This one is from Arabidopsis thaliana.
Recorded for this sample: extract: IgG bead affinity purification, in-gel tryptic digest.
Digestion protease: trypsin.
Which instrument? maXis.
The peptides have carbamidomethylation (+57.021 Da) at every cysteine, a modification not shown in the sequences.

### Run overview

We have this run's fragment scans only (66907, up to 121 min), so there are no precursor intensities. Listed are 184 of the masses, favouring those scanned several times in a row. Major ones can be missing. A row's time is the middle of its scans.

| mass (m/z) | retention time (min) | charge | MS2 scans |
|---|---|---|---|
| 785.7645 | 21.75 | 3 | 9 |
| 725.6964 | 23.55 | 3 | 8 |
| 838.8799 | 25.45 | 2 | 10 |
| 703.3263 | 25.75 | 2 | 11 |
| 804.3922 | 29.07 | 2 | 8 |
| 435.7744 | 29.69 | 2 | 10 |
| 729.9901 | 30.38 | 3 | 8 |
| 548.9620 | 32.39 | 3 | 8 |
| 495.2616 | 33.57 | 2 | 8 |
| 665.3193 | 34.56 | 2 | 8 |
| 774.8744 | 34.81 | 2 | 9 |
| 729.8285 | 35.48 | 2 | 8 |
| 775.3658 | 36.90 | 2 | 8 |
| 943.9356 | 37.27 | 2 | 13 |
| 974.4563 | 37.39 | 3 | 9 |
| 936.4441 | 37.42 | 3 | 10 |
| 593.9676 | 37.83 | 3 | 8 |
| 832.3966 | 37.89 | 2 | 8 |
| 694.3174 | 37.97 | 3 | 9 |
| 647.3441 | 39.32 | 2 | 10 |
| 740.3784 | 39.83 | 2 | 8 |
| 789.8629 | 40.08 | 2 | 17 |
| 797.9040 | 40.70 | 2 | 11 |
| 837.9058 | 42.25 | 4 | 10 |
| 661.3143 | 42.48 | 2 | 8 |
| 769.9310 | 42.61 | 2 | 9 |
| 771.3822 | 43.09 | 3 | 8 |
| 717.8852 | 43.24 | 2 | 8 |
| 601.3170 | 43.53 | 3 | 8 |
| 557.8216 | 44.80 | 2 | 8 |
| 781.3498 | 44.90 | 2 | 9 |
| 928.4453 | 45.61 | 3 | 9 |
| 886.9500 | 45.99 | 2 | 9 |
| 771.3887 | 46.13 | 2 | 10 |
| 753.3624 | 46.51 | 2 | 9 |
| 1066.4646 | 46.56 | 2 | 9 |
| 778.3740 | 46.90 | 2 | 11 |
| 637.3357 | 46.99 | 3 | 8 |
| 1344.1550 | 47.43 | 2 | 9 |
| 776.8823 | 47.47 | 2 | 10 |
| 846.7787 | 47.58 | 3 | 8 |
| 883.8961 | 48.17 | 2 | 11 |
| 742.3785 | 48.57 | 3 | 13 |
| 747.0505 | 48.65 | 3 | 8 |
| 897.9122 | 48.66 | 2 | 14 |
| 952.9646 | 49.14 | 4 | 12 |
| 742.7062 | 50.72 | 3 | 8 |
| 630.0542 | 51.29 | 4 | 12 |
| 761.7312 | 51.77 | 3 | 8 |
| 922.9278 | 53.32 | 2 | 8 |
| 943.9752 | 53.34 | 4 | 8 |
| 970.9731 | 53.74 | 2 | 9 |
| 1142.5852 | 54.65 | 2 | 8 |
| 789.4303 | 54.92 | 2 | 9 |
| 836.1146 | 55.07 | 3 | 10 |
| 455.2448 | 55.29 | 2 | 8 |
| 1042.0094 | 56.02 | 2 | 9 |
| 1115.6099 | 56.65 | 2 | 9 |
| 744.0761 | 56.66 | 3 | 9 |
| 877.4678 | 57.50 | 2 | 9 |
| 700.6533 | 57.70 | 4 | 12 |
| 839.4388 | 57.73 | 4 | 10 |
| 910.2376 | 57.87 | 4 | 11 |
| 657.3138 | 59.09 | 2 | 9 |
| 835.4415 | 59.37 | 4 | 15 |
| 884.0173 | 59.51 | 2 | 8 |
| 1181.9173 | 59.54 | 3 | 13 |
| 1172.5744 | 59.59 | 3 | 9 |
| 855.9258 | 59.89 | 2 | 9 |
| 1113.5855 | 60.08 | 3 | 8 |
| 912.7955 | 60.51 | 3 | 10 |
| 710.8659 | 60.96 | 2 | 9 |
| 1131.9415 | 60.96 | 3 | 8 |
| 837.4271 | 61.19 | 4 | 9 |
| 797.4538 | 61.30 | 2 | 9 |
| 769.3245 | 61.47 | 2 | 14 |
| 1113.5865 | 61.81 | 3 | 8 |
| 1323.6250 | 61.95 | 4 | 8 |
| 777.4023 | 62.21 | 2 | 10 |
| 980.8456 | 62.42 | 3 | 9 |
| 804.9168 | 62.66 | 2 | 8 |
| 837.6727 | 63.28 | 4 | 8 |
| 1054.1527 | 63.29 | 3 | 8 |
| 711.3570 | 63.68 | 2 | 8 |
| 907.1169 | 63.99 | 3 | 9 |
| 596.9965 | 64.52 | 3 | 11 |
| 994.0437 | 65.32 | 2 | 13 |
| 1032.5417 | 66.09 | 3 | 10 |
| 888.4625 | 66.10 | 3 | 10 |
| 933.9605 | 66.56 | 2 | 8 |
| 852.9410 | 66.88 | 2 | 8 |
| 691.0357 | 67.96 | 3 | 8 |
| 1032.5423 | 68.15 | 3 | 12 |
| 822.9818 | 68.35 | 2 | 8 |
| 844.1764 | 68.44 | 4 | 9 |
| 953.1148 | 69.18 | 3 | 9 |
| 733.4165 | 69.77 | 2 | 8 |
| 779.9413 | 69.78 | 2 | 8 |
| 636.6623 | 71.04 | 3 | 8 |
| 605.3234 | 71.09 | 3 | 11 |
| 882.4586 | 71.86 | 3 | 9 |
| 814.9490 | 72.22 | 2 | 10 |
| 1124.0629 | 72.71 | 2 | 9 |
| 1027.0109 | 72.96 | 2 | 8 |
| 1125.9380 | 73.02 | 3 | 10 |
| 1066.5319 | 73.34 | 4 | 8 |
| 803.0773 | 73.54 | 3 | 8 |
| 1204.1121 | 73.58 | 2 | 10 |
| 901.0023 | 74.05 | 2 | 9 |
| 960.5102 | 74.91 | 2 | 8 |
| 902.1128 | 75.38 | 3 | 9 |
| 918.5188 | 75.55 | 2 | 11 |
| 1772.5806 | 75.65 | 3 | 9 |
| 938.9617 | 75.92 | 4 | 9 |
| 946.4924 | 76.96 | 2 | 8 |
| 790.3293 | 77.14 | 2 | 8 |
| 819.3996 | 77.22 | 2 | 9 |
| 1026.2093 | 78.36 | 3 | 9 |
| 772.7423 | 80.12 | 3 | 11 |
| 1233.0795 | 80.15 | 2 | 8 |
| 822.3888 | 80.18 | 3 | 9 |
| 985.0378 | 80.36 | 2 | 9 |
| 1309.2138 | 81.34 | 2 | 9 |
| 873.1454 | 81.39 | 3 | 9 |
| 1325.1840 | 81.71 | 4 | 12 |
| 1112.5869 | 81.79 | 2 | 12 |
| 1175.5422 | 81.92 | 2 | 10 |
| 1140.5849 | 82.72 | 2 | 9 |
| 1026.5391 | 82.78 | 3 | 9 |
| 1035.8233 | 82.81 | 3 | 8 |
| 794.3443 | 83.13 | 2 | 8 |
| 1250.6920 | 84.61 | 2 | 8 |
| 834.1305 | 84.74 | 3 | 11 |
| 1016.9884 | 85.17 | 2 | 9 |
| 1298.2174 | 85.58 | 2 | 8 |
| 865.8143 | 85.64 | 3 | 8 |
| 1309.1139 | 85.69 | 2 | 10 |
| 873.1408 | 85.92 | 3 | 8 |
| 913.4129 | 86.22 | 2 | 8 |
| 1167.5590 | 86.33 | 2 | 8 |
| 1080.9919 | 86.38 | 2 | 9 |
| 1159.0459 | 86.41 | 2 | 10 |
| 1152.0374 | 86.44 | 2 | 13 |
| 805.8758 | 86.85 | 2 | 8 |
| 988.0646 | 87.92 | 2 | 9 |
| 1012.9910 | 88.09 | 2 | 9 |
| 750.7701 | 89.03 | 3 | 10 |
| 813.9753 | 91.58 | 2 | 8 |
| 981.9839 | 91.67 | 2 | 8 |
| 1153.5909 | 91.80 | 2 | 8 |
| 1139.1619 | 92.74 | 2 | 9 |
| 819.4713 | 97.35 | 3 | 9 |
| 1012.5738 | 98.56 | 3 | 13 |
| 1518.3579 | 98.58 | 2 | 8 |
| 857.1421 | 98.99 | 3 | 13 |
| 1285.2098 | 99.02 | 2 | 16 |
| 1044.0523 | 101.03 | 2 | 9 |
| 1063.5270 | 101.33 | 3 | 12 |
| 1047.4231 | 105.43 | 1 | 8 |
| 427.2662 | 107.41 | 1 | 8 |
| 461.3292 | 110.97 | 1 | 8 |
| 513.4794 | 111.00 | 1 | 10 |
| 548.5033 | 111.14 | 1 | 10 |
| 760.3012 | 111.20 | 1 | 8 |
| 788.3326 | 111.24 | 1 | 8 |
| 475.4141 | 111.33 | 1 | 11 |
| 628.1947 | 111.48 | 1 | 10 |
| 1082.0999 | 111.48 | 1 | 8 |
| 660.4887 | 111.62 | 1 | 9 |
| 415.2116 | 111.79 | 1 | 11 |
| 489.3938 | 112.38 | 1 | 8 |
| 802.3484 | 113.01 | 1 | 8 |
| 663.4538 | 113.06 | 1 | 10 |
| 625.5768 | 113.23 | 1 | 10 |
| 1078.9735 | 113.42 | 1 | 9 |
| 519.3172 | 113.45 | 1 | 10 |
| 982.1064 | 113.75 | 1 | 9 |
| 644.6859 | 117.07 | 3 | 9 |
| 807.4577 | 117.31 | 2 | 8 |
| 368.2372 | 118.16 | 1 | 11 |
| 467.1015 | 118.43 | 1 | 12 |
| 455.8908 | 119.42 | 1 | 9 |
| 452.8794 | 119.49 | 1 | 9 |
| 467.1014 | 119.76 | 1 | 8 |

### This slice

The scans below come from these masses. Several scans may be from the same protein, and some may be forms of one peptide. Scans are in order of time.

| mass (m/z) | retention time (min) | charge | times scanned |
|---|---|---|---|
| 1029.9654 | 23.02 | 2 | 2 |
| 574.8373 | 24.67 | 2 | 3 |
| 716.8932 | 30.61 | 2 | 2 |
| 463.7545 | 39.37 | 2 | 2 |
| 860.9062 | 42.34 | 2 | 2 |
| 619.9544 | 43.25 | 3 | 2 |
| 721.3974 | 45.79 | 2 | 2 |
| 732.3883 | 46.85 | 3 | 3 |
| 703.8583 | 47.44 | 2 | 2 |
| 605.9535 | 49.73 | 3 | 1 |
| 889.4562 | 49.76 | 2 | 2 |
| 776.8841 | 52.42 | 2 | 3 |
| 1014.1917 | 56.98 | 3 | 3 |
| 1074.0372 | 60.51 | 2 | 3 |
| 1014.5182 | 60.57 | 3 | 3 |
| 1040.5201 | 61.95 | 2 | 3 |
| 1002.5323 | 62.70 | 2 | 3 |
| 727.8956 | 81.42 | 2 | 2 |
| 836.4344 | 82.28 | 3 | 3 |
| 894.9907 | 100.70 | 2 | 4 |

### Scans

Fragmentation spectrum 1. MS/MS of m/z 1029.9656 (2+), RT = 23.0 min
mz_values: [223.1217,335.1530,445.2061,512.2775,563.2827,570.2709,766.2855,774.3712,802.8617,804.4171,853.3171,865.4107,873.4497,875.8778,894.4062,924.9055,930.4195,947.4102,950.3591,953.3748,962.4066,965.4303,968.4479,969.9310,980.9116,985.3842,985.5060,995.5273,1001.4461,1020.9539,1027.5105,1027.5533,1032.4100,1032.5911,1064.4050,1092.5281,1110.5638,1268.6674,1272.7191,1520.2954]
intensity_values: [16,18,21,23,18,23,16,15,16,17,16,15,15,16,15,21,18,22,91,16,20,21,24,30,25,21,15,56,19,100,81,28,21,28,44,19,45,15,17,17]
Peak identities: y2 = 335.1530, b5 = 512.2775, y6 = 766.2855, y7 = 853.3171, b8-NH3 = 865.4107, y8 = 950.3591, b9 = 995.5273, p-H2O(2+) = 1020.9539, y9 = 1064.4050, b10-NH3 = 1092.5281
What it could be:
* VVGQQQQNINPSSNDDCR [90%]

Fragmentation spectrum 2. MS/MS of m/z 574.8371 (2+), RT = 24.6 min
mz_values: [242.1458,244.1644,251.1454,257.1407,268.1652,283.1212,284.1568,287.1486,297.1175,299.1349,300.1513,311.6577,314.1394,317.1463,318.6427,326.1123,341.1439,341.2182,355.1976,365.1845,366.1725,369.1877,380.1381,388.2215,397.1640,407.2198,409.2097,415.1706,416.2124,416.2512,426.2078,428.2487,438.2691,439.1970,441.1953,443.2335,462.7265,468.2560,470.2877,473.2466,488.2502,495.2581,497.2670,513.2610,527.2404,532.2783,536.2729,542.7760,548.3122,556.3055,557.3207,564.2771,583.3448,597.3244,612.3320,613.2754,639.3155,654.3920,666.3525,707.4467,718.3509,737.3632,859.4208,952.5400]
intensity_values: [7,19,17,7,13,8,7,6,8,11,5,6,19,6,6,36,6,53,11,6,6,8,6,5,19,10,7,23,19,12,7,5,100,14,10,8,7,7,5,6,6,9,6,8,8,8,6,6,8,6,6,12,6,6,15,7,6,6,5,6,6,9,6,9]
Peak identities: y2 = 244.1644, b3 = 268.1652, internal-ASSA = 317.1463, y3 = 341.2182, b4 = 355.1976, y4 = 438.2691, y10-NH3(2+) = 468.2560, b6-H2O = 495.2581, b6 = 513.2610, b7 = 612.3320, y7 = 707.4467, y10 = 952.5400
What it could be:
* PVASSAVVPPPK [90%]

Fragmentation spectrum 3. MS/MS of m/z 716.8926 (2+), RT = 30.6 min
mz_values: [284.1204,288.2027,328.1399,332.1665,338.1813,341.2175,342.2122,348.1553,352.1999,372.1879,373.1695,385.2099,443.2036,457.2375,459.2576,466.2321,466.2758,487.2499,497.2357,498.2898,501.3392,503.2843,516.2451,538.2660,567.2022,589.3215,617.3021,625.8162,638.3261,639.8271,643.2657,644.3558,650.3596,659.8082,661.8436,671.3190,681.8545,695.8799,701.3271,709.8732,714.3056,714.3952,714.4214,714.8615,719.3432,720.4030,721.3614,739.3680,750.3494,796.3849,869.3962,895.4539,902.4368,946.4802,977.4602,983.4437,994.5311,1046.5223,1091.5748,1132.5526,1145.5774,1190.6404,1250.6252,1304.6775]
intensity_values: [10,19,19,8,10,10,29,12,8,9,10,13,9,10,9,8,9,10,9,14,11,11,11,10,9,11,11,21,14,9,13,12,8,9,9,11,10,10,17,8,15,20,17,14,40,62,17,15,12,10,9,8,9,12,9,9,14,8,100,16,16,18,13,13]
Peak identities: y2 = 288.2027, b3 = 342.2122, y6 = 796.3849, y7 = 895.4539, y8 = 994.5311, y9 = 1091.5748, b10 = 1145.5774, y10 = 1190.6404, y11 = 1304.6775
What it could be:
* KNVPVVTYEDIR [99%]

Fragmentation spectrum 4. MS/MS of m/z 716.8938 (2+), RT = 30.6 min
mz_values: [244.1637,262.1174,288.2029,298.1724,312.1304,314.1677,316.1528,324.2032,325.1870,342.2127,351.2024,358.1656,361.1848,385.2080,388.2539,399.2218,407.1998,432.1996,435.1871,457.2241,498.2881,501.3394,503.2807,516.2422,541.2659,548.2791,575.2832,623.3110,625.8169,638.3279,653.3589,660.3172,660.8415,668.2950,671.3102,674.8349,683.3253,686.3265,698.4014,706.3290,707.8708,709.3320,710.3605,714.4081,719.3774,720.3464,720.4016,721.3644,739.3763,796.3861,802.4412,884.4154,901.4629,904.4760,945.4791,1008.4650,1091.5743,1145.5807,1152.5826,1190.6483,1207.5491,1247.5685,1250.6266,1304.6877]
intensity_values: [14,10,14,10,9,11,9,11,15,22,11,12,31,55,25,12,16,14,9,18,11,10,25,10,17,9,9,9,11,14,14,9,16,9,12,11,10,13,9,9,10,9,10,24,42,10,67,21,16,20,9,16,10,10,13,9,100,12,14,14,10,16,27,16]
The same precursor as scan 3 and at about the same time. Recurring here: scan 3's b3, b10, y2, y6, y9, y10 and y11.
Peak identities: y2 = 288.2029, b3-H2O = 324.2032, b3-NH3 = 325.1870, b3 = 342.2127, y6 = 796.3861, y9 = 1091.5743, b10 = 1145.5807, y10 = 1190.6483, y11 = 1304.6877
What it could be:
* KNVPVVTYEDIR [90%]

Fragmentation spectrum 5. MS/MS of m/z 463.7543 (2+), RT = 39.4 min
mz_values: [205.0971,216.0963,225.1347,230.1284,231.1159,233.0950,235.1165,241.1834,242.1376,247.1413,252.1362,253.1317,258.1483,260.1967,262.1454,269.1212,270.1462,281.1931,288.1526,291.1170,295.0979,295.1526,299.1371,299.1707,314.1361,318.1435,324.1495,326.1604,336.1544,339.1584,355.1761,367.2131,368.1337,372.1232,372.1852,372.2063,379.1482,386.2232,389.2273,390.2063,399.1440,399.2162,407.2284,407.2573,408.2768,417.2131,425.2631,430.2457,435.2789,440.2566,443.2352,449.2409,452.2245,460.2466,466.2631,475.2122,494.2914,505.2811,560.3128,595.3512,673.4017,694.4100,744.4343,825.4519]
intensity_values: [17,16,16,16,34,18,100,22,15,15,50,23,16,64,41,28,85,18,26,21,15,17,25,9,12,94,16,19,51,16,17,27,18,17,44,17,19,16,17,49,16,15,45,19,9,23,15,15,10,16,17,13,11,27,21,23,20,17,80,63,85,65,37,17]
Peak identities: a2 = 205.0971, b2 = 233.0950, y2 = 260.1967, y3 = 407.2573, y4 = 494.2914, y5 = 595.3512, y6 = 694.4100, y7 = 825.4519
What it could be:
* TMVTSFLK [99%]

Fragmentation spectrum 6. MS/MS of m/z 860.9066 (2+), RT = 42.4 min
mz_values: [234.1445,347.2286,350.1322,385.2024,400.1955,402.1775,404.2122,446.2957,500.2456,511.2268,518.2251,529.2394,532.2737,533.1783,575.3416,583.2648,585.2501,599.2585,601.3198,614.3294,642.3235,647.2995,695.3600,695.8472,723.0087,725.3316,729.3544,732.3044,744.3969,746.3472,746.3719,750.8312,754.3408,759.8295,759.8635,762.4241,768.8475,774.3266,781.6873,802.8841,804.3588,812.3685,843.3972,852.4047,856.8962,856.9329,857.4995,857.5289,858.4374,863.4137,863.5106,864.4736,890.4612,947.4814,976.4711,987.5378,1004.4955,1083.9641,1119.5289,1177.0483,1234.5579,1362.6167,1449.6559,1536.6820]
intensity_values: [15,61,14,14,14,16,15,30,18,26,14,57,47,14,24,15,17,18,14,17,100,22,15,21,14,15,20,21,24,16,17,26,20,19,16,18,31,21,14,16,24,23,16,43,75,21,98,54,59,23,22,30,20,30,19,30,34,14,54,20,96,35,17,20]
Peak identities: y2 = 234.1445, y3 = 347.2286, y4 = 446.2957, y5 = 575.3416, b6-NH3 = 585.2501, y13(2+) = 725.3316, y6-NH3 = 744.3969, y14(2+) = 768.8475, b8 = 774.3266, y15(2+) = 804.3588, y7 = 890.4612, y8 = 947.4814, y9 = 1004.4955, y10 = 1119.5289, y11 = 1234.5579, y12 = 1362.6167, y13 = 1449.6559, y14 = 1536.6820
What it could be:
* LASSQDDGGEWEVISK [99%]

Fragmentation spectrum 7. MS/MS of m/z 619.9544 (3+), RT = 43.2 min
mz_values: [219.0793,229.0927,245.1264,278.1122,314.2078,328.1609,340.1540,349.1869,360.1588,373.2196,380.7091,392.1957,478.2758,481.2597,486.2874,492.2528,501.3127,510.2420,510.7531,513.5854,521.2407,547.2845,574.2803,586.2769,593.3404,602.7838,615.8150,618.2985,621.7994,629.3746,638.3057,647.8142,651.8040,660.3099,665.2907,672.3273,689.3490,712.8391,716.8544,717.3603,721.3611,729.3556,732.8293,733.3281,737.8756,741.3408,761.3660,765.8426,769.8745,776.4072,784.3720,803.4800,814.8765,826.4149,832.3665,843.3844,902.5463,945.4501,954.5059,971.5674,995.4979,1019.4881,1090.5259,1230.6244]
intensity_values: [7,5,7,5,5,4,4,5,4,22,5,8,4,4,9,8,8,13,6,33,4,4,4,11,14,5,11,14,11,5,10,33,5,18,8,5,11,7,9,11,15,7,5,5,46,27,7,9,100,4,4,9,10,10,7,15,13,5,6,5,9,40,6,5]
Peak identities: y4 = 478.2758, y8(2+) = 510.2420, y10(2+) = 602.7838, y5 = 638.3057, y12-NH3(2+) = 732.8293, y12-NH3(2+)+i = 733.3281, y12(2+) = 741.3408, y13(2+) = 814.8765, y14(2+) = 843.3844, y8 = 1019.4881, y9 = 1090.5259
What it could be:
* ATGFYNNAPHFCFVGR [99%]

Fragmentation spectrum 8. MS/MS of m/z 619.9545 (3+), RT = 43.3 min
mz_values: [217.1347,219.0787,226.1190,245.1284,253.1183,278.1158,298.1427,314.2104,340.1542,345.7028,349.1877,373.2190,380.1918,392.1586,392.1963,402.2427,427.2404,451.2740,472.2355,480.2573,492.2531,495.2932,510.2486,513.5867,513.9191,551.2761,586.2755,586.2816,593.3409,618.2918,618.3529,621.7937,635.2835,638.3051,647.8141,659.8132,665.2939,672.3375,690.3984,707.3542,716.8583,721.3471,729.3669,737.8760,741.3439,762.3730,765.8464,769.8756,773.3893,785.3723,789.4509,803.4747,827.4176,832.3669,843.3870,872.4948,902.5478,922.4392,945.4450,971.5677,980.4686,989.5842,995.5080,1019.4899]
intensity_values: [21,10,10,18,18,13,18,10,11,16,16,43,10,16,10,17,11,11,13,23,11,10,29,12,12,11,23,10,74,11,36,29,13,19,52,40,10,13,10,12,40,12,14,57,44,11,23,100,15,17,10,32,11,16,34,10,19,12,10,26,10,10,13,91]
Same precursor as scan 7 and at about the same time. Recurring here: scan 7's y5, y8, y8(2+), y12(2+) and y14(2+).
Peak identities: internal-YNN = 392.1586, y8(2+) = 510.2486, y5 = 638.3051, y11(2+) = 659.8132, y12(2+) = 741.3439, y6 = 785.3723, y14(2+) = 843.3870, y7 = 922.4392, y8 = 1019.4899
What it could be:
* ATGFYNNAPHFCFVGR [90%]

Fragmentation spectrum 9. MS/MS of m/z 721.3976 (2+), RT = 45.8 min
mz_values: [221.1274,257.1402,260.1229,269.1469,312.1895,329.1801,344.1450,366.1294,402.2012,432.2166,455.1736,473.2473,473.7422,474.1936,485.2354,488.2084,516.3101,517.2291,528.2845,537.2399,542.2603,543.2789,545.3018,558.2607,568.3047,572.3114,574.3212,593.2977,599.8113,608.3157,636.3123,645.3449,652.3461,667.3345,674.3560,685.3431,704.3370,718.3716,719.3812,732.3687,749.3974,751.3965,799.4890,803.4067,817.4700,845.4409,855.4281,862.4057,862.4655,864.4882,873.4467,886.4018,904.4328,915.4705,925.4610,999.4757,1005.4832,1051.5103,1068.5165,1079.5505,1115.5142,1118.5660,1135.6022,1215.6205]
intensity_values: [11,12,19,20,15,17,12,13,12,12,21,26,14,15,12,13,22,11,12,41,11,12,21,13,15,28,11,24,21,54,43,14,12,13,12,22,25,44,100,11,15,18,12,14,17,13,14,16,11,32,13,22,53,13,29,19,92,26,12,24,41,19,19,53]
Peak identities: internal-PLT = 312.1895, y6(2+) = 402.2012, y3 = 432.2166, y4-NH3 = 528.2845, y4 = 545.3018, y10-NH3(2+) = 599.8113, y10(2+) = 608.3157, y5 = 674.3560, y7 = 904.4328, y8 = 1005.4832, y9 = 1118.5660, y10 = 1215.6205
What it could be:
* LIPLTTEELEQR [99%]

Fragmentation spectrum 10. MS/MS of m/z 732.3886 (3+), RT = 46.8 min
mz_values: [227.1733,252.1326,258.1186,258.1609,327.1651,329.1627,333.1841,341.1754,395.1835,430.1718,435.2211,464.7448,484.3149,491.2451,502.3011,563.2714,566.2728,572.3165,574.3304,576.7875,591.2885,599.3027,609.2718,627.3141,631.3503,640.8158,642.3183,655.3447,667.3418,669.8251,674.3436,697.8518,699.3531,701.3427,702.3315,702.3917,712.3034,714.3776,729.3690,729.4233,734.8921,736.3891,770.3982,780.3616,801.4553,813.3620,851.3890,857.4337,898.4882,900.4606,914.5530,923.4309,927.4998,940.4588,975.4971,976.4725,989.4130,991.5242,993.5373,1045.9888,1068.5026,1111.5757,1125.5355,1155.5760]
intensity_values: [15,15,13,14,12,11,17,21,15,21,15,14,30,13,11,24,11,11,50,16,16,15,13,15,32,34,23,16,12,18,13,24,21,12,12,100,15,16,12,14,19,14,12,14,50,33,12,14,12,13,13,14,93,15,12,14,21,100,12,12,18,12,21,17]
Peak identities: y2-H2O = 258.1609, y3 = 333.1841, b7-H2O(2+) = 341.1754, y6 = 574.3304, b13(2+) = 697.8518, b7 = 699.3531, y7 = 702.3917, y8 = 801.4553, y9 = 914.5530, y18(2+) = 927.4998, y19(2+) = 991.5242
What it could be:
* NVQGGSRPEVEQLVQGLAGTR [90%]

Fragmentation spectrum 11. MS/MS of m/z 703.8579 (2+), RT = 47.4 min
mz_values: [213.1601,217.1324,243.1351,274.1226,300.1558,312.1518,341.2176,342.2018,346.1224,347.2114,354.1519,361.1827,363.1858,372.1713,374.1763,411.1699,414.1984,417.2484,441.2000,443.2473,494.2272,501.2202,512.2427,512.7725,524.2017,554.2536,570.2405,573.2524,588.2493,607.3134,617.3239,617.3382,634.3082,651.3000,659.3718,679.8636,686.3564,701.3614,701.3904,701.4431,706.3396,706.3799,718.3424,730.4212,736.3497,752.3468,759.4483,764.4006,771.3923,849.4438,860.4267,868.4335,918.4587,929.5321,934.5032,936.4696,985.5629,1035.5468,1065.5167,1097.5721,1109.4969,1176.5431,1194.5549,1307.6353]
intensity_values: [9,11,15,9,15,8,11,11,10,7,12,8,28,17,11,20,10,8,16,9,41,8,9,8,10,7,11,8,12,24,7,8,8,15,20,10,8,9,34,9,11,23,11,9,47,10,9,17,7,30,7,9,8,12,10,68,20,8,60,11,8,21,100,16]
Peak identities: b2 = 213.1601, internal-LE = 243.1351, b3 = 342.2018, internal-EES = 346.1224, y3 = 363.1858, internal-EIM = 374.1763, internal-SLEI = 443.2473, y4 = 494.2272, y5 = 607.3134, y6-H2O = 718.3424, y6 = 736.3497, y7 = 849.4438, y8-H2O = 918.4587, y8 = 936.4696, y9 = 1065.5167, y10-H2O = 1176.5431, y10 = 1194.5549, y11 = 1307.6353
What it could be:
* VLEESLEIMSEK [99%]

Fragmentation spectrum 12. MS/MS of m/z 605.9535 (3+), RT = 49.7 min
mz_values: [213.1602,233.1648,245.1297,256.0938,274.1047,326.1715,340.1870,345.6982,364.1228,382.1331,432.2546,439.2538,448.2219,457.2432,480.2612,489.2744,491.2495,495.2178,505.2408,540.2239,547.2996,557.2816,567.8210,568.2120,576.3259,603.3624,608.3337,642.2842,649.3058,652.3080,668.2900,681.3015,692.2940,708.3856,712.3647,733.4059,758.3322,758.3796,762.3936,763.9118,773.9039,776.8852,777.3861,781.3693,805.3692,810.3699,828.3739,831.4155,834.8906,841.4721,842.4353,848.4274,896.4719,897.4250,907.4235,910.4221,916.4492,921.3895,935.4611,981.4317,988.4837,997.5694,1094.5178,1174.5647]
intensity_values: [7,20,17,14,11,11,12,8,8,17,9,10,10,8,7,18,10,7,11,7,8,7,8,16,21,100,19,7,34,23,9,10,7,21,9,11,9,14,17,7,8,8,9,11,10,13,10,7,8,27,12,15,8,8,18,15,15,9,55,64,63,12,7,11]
Peak identities: a2 = 233.1648, internal-PEL = 340.1870, internal-EDH-H2O = 364.1228, internal-EDH = 382.1331, y4 = 489.2744, internal-LEDH = 495.2178, internal-EDHW = 568.2120, b5 = 642.2842, y5 = 649.3058, y6 = 762.3936, b6 = 828.3739, y13(2+) = 834.8906, y8 = 988.4837, y9 = 1174.5647
What it could be:
* FLEDHWPELCSNIR [90%]

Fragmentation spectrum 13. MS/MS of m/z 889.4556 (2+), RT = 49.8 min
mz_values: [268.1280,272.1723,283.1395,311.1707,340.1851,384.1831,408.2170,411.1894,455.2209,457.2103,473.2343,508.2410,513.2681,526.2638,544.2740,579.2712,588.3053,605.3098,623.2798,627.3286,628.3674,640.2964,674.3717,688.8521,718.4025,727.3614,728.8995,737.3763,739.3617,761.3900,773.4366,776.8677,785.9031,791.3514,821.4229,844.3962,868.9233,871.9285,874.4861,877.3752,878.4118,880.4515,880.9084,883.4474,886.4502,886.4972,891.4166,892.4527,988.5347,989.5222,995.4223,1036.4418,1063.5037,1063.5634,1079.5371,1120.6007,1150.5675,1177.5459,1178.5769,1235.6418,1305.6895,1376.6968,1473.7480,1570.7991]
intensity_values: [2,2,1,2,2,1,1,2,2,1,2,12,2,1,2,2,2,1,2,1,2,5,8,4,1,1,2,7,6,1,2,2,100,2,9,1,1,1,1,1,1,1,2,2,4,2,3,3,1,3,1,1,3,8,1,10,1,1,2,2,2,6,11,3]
Peak identities: b4-H2O = 283.1395, b5-H2O = 384.1831, b6-H2O = 455.2209, b6 = 473.2343, b7-H2O = 526.2638, b7 = 544.2740, y6 = 628.3674, b8-H2O = 640.2964, y13(2+) = 688.8521, p-H2O(2+) = 880.4515, y10 = 1120.6007, b12 = 1150.5675, y12 = 1305.6895, y13 = 1376.6968
What it could be:
* GATATAANPFFTPAEIAK [90%]
Likely co-fragmented peptide: VCNSCFEGDSFGTDVNTVPSTIEK [z=3] - y6 = 674.3717, y7 = 773.4366, y8 = 874.4861, y9 = 988.5347

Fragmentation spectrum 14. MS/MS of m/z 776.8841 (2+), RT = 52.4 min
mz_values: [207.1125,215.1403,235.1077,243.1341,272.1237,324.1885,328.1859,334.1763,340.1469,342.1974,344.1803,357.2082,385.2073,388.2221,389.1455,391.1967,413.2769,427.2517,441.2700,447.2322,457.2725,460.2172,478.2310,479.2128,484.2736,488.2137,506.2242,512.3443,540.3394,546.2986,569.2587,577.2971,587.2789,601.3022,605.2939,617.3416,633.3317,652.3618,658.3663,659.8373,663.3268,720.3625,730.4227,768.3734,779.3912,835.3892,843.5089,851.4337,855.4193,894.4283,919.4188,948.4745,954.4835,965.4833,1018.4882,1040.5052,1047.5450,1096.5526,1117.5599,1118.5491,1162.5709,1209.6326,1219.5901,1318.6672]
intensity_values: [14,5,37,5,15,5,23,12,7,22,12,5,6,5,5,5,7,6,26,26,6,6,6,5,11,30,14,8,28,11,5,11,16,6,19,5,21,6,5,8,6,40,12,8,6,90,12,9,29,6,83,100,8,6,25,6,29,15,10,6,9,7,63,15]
Peak identities: -
What it could be: no peptide assigned

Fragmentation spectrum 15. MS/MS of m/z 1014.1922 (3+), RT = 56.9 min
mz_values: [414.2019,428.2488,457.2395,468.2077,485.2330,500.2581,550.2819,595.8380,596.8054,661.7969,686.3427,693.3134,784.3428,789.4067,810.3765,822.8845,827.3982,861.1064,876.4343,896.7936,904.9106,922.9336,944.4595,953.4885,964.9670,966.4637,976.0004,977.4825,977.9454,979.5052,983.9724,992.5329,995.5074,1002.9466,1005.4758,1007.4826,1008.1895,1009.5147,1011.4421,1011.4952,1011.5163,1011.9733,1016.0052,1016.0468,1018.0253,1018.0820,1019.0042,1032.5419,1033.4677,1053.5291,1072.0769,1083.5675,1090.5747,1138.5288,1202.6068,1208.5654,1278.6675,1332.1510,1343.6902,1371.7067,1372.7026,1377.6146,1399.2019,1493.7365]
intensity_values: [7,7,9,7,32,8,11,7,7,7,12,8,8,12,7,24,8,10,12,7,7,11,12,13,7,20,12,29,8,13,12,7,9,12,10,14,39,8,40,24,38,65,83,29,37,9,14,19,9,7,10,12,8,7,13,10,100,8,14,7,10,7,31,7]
Peak identities: a5 = 457.2395, b5-NH3 = 468.2077, b5 = 485.2330, b8 = 784.3428, y9 = 789.4067, y10 = 876.4343, b18(2+) = 976.0004, y11 = 977.4825, p-H2O(3+) = 1008.1895, y20(2+) = 1016.0468, b19(2+) = 1032.5419, y12 = 1090.5747, y25(2+) = 1278.6675, y27(2+) = 1371.7067, b28(2+) = 1399.2019
What it could be:
* IANGEPSDLICDRPISVLLTSSGTSGGVPK [90%]

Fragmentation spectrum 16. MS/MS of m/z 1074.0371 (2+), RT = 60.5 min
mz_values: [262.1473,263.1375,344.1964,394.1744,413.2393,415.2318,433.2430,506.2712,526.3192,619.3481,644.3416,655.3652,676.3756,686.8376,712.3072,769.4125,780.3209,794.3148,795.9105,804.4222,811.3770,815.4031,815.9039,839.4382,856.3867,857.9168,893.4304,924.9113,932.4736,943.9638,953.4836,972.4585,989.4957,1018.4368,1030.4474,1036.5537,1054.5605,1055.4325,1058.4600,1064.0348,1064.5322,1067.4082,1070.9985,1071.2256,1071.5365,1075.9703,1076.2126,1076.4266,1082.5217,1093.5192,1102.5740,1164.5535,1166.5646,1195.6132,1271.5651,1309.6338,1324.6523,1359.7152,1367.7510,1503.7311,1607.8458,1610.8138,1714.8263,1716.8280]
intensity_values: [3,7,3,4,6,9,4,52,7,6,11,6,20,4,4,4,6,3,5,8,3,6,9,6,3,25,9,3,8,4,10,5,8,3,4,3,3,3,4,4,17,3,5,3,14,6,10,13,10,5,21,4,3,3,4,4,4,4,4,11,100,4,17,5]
Peak identities: b3-H2O = 344.1964, y3 = 394.1744, b4-H2O = 415.2318, b4 = 433.2430, b6 = 644.3416, y6 = 780.3209, y15(2+) = 857.9168, y16(2+) = 893.4304, y17(2+) = 943.9638, b10-H2O = 1036.5537, b10 = 1054.5605, y9 = 1093.5192, y10 = 1164.5535, b13 = 1367.7510, y13 = 1503.7311, y15 = 1714.8263
What it could be:
* FLTAPNPELASLIEQECSK [90%]

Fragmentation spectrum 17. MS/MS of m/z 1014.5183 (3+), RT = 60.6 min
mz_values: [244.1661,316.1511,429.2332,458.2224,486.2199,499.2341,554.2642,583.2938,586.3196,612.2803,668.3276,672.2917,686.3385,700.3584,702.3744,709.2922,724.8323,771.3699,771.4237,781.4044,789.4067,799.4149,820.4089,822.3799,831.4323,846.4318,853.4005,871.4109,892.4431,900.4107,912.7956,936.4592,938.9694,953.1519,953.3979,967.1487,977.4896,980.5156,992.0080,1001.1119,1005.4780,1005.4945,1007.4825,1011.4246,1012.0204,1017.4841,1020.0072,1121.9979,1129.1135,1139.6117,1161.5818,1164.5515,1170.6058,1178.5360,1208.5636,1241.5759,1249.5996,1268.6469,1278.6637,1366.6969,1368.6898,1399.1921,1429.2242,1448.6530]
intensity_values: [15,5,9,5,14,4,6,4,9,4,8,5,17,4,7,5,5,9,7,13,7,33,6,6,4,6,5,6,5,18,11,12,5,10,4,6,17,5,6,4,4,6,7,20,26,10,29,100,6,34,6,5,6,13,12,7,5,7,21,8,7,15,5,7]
Compared with scan 15, the neutral mass is about 0.98 Da heavier. The peaks in common include that scan's y9, y11 and y25(2+). Moved by the same mass: that scan's b5 to 486.2199.
Peak identities: y2 = 244.1661, a5 = 458.2224, b5 = 486.2199, y8 = 702.3744, y9 = 789.4067, y28(3+) = 953.1519, y11 = 977.4896, y22(2+) = 1129.1135, b22-H2O(2+) = 1161.5818, b22(2+) = 1170.6058, y25(2+) = 1278.6637, y28(2+) = 1429.2242
What it could be:
* IAN(+0.98)GEPSDLICDRPISVLLTSSGTSGGVPK [55%]

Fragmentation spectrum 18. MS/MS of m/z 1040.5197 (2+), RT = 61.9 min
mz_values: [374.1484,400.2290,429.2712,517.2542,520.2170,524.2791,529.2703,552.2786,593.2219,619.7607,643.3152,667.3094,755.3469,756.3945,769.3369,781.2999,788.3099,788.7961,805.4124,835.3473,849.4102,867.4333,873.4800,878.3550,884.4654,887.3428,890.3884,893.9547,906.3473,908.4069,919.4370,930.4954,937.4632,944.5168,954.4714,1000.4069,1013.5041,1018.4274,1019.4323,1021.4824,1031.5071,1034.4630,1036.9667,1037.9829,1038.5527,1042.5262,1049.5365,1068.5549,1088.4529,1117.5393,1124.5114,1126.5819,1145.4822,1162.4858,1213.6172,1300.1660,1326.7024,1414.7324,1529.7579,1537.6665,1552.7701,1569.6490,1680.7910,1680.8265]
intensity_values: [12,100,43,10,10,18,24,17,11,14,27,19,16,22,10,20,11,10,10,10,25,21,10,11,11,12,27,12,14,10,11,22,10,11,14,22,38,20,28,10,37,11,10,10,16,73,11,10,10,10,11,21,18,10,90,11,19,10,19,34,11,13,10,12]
Peak identities: y3 = 400.2290, y4 = 529.2703, b5 = 552.2786, y5 = 643.3152, b6 = 667.3094, y6 = 756.3945, b8-H2O = 849.4102, b8 = 867.4333, y7 = 884.4654, b9 = 954.4714, y8 = 1013.5041, p-H2O(2+) = 1031.5071, b10-H2O = 1049.5365, y9 = 1126.5819, y10 = 1213.6172, y11 = 1326.7024, b15 = 1680.8265
What it could be:
* FFGSLDSLSIEQINEPQR [99%]

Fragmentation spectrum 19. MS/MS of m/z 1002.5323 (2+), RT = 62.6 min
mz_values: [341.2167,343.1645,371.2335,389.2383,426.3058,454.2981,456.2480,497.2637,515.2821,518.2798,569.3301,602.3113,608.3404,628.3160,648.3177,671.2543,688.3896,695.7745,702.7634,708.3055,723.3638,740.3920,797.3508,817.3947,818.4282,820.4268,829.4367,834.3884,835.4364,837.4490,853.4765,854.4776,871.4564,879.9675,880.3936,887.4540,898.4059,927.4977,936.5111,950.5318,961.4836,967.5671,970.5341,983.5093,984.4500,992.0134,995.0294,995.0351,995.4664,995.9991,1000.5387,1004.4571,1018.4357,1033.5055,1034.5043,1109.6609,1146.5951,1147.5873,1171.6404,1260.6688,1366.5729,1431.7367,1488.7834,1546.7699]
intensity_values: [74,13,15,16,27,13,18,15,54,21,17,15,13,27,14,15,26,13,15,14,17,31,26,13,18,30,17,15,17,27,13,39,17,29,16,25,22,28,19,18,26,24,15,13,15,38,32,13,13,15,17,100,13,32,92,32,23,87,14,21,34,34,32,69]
Peak identities: -
What it could be: unknown

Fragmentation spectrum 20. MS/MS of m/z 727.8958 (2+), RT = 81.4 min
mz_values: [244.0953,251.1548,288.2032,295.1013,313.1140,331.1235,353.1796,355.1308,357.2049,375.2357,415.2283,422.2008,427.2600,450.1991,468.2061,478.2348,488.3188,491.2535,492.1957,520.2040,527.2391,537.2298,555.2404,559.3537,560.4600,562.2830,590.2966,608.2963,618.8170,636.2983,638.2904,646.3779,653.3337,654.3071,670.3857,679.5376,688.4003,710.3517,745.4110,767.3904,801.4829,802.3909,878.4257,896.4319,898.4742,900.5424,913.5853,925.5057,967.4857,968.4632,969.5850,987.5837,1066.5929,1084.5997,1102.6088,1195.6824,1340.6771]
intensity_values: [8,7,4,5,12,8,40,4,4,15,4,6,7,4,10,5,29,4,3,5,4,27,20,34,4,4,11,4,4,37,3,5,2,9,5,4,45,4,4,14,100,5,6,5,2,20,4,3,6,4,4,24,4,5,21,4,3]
Peak identities: internal-QDS-H2O = 313.1140, internal-QDS = 331.1235, b3 = 353.1796, y3 = 375.2357, b4-H2O = 450.1991, b4 = 468.2061, y4 = 488.3188, b5-H2O = 537.2298, b5 = 555.2404, y5 = 559.3537, b6-H2O = 636.2983, b6 = 654.3071, y6-H2O = 670.3857, y6 = 688.4003, b7 = 767.3904, y7 = 801.4829, b8-H2O = 878.4257, b8 = 896.4319, y8 = 900.5424, b9 = 967.4857, y9-H2O = 969.5850, y9 = 987.5837, y10-H2O = 1084.5997, y10 = 1102.6088
What it could be:
* (-17.03)-QIQDSVLEAILSR [99%]

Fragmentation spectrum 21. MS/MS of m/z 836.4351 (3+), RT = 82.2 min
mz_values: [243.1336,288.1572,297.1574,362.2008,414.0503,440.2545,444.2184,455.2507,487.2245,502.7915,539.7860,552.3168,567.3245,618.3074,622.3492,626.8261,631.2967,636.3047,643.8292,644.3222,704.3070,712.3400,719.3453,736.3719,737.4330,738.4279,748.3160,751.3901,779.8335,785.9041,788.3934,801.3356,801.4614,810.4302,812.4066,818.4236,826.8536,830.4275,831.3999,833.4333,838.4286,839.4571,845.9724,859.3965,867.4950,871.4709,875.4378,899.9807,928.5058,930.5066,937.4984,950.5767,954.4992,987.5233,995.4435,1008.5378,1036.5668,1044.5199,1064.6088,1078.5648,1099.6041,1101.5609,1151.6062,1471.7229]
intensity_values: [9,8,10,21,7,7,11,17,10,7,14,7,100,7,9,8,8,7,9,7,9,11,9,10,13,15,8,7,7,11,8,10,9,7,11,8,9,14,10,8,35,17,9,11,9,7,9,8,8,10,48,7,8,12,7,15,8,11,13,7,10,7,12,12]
Peak identities: b3 = 288.1572, y3 = 362.2008, y5 = 622.3492, b7 = 704.3070, y6 = 751.3901, p-H2O(3+) = 830.4275, y7 = 838.4286, y8 = 937.4984, y9 = 1036.5668, b10 = 1044.5199, y20-H2O(2+) = 1101.5609, b14 = 1471.7229
What it could be:
* SVTSEEALNILEANVVSEFLSQK [90%]

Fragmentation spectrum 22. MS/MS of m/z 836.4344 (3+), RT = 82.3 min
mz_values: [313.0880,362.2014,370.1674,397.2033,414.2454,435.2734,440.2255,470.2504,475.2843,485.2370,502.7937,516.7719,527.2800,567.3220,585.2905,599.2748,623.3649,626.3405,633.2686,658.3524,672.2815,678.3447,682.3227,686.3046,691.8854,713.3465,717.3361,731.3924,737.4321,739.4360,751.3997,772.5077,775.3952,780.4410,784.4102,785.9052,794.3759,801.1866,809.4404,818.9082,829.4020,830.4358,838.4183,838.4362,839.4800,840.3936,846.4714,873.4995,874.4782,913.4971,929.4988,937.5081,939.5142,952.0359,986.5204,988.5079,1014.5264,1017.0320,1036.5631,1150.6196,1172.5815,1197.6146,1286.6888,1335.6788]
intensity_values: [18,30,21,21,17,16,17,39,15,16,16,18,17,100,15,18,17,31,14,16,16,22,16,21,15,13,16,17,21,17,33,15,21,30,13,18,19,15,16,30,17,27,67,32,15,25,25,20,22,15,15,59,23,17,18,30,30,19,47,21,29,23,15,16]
Same precursor as scan 21 and at about the same time. The peaks in common include scan 21's y3, y6, y7, y8 and y9.
Peak identities: y3 = 362.2014, y4 = 475.2843, b6 = 633.2686, b7-H2O = 686.3046, y6 = 751.3997, p-H2O(3+) = 830.4358, y7 = 838.4362, y17-NH3(2+) = 929.4988, y8 = 937.5081, y9 = 1036.5631, y10 = 1150.6196
What it could be:
* SVTSEEALNILEANVVSEFLSQK [90%]

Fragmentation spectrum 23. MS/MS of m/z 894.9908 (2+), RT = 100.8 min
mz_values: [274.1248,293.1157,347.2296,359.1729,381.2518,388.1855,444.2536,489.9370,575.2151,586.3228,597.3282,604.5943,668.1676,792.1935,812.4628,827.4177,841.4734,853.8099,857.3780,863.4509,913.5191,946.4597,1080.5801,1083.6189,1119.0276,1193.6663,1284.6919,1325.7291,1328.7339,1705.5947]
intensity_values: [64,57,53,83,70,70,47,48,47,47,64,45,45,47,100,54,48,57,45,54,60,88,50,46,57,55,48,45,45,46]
Peak identities: -
What it could be: unknown

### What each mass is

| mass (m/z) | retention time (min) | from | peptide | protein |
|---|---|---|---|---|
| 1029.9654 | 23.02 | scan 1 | VVGQQQQNINPSSNDDCR | SGS3 |
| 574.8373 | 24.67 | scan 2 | PVASSAVVPPPK | Uncharacterized protein T31B5_80 (Q9LYV0) |
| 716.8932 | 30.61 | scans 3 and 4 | KNVPVVTYEDIR | GH3.15 |
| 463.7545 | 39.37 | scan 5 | TMVTSFLK | GH3.15 |
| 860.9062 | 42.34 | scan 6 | LASSQDDGGEWEVISK | SGS3 |
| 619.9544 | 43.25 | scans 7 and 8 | ATGFYNNAPHFCFVGR | GH3.15 |
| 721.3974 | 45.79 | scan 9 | LIPLTTEELEQR | a variant or close relative of GH3.15 |
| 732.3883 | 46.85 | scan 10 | NVQGGSRPEVEQLVQGLAGTR | a variant or close relative of SGS3 |
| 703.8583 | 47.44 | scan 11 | VLEESLEIMSEK | SGS3 |
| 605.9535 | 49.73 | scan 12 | FLEDHWPELCSNIR | GH3.15 |
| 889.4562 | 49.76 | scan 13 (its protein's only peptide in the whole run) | GATATAANPFFTPAEIAK | 4CL1 (rests on one peptide) |
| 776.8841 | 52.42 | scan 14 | unassigned | - |
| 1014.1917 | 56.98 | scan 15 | IANGEPSDLICDRPISVLLTSSGTSGGVPK | GH3.15 |
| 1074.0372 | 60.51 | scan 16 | FLTAPNPELASLIEQECSK | GH3.15 |
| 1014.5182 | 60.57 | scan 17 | IAN(+0.98)GEPSDLICDRPISVLLTSSGTSGGVPK (uncertain) | GH3.15, if the peptide is right |
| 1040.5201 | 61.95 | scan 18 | FFGSLDSLSIEQINEPQR | SGS3 |
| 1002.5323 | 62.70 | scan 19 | unassigned | - |
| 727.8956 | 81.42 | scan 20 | (-17.03)-QIQDSVLEAILSR | GH3.15 |
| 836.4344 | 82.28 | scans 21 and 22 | SVTSEEALNILEANVVSEFLSQK | a variant or close relative of GH3.15 |
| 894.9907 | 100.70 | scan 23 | unassigned | - |

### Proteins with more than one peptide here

- Scans 1, 6, 10, 11 and 18: 5 peptides of Protein SUPPRESSOR OF GENE SILENCING 3 (SGS3, Q9LDX1) or of its close relatives.
- Scans 3, 4, 5, 7, 8, 9, 12, 15, 16, 20, 21 and 22: 9 peptides of Indole-3-acetic acid-amido synthetase GH3.15 (GH3.15, Q8GZ29) or of its close relatives. Scan 17 may belong here too.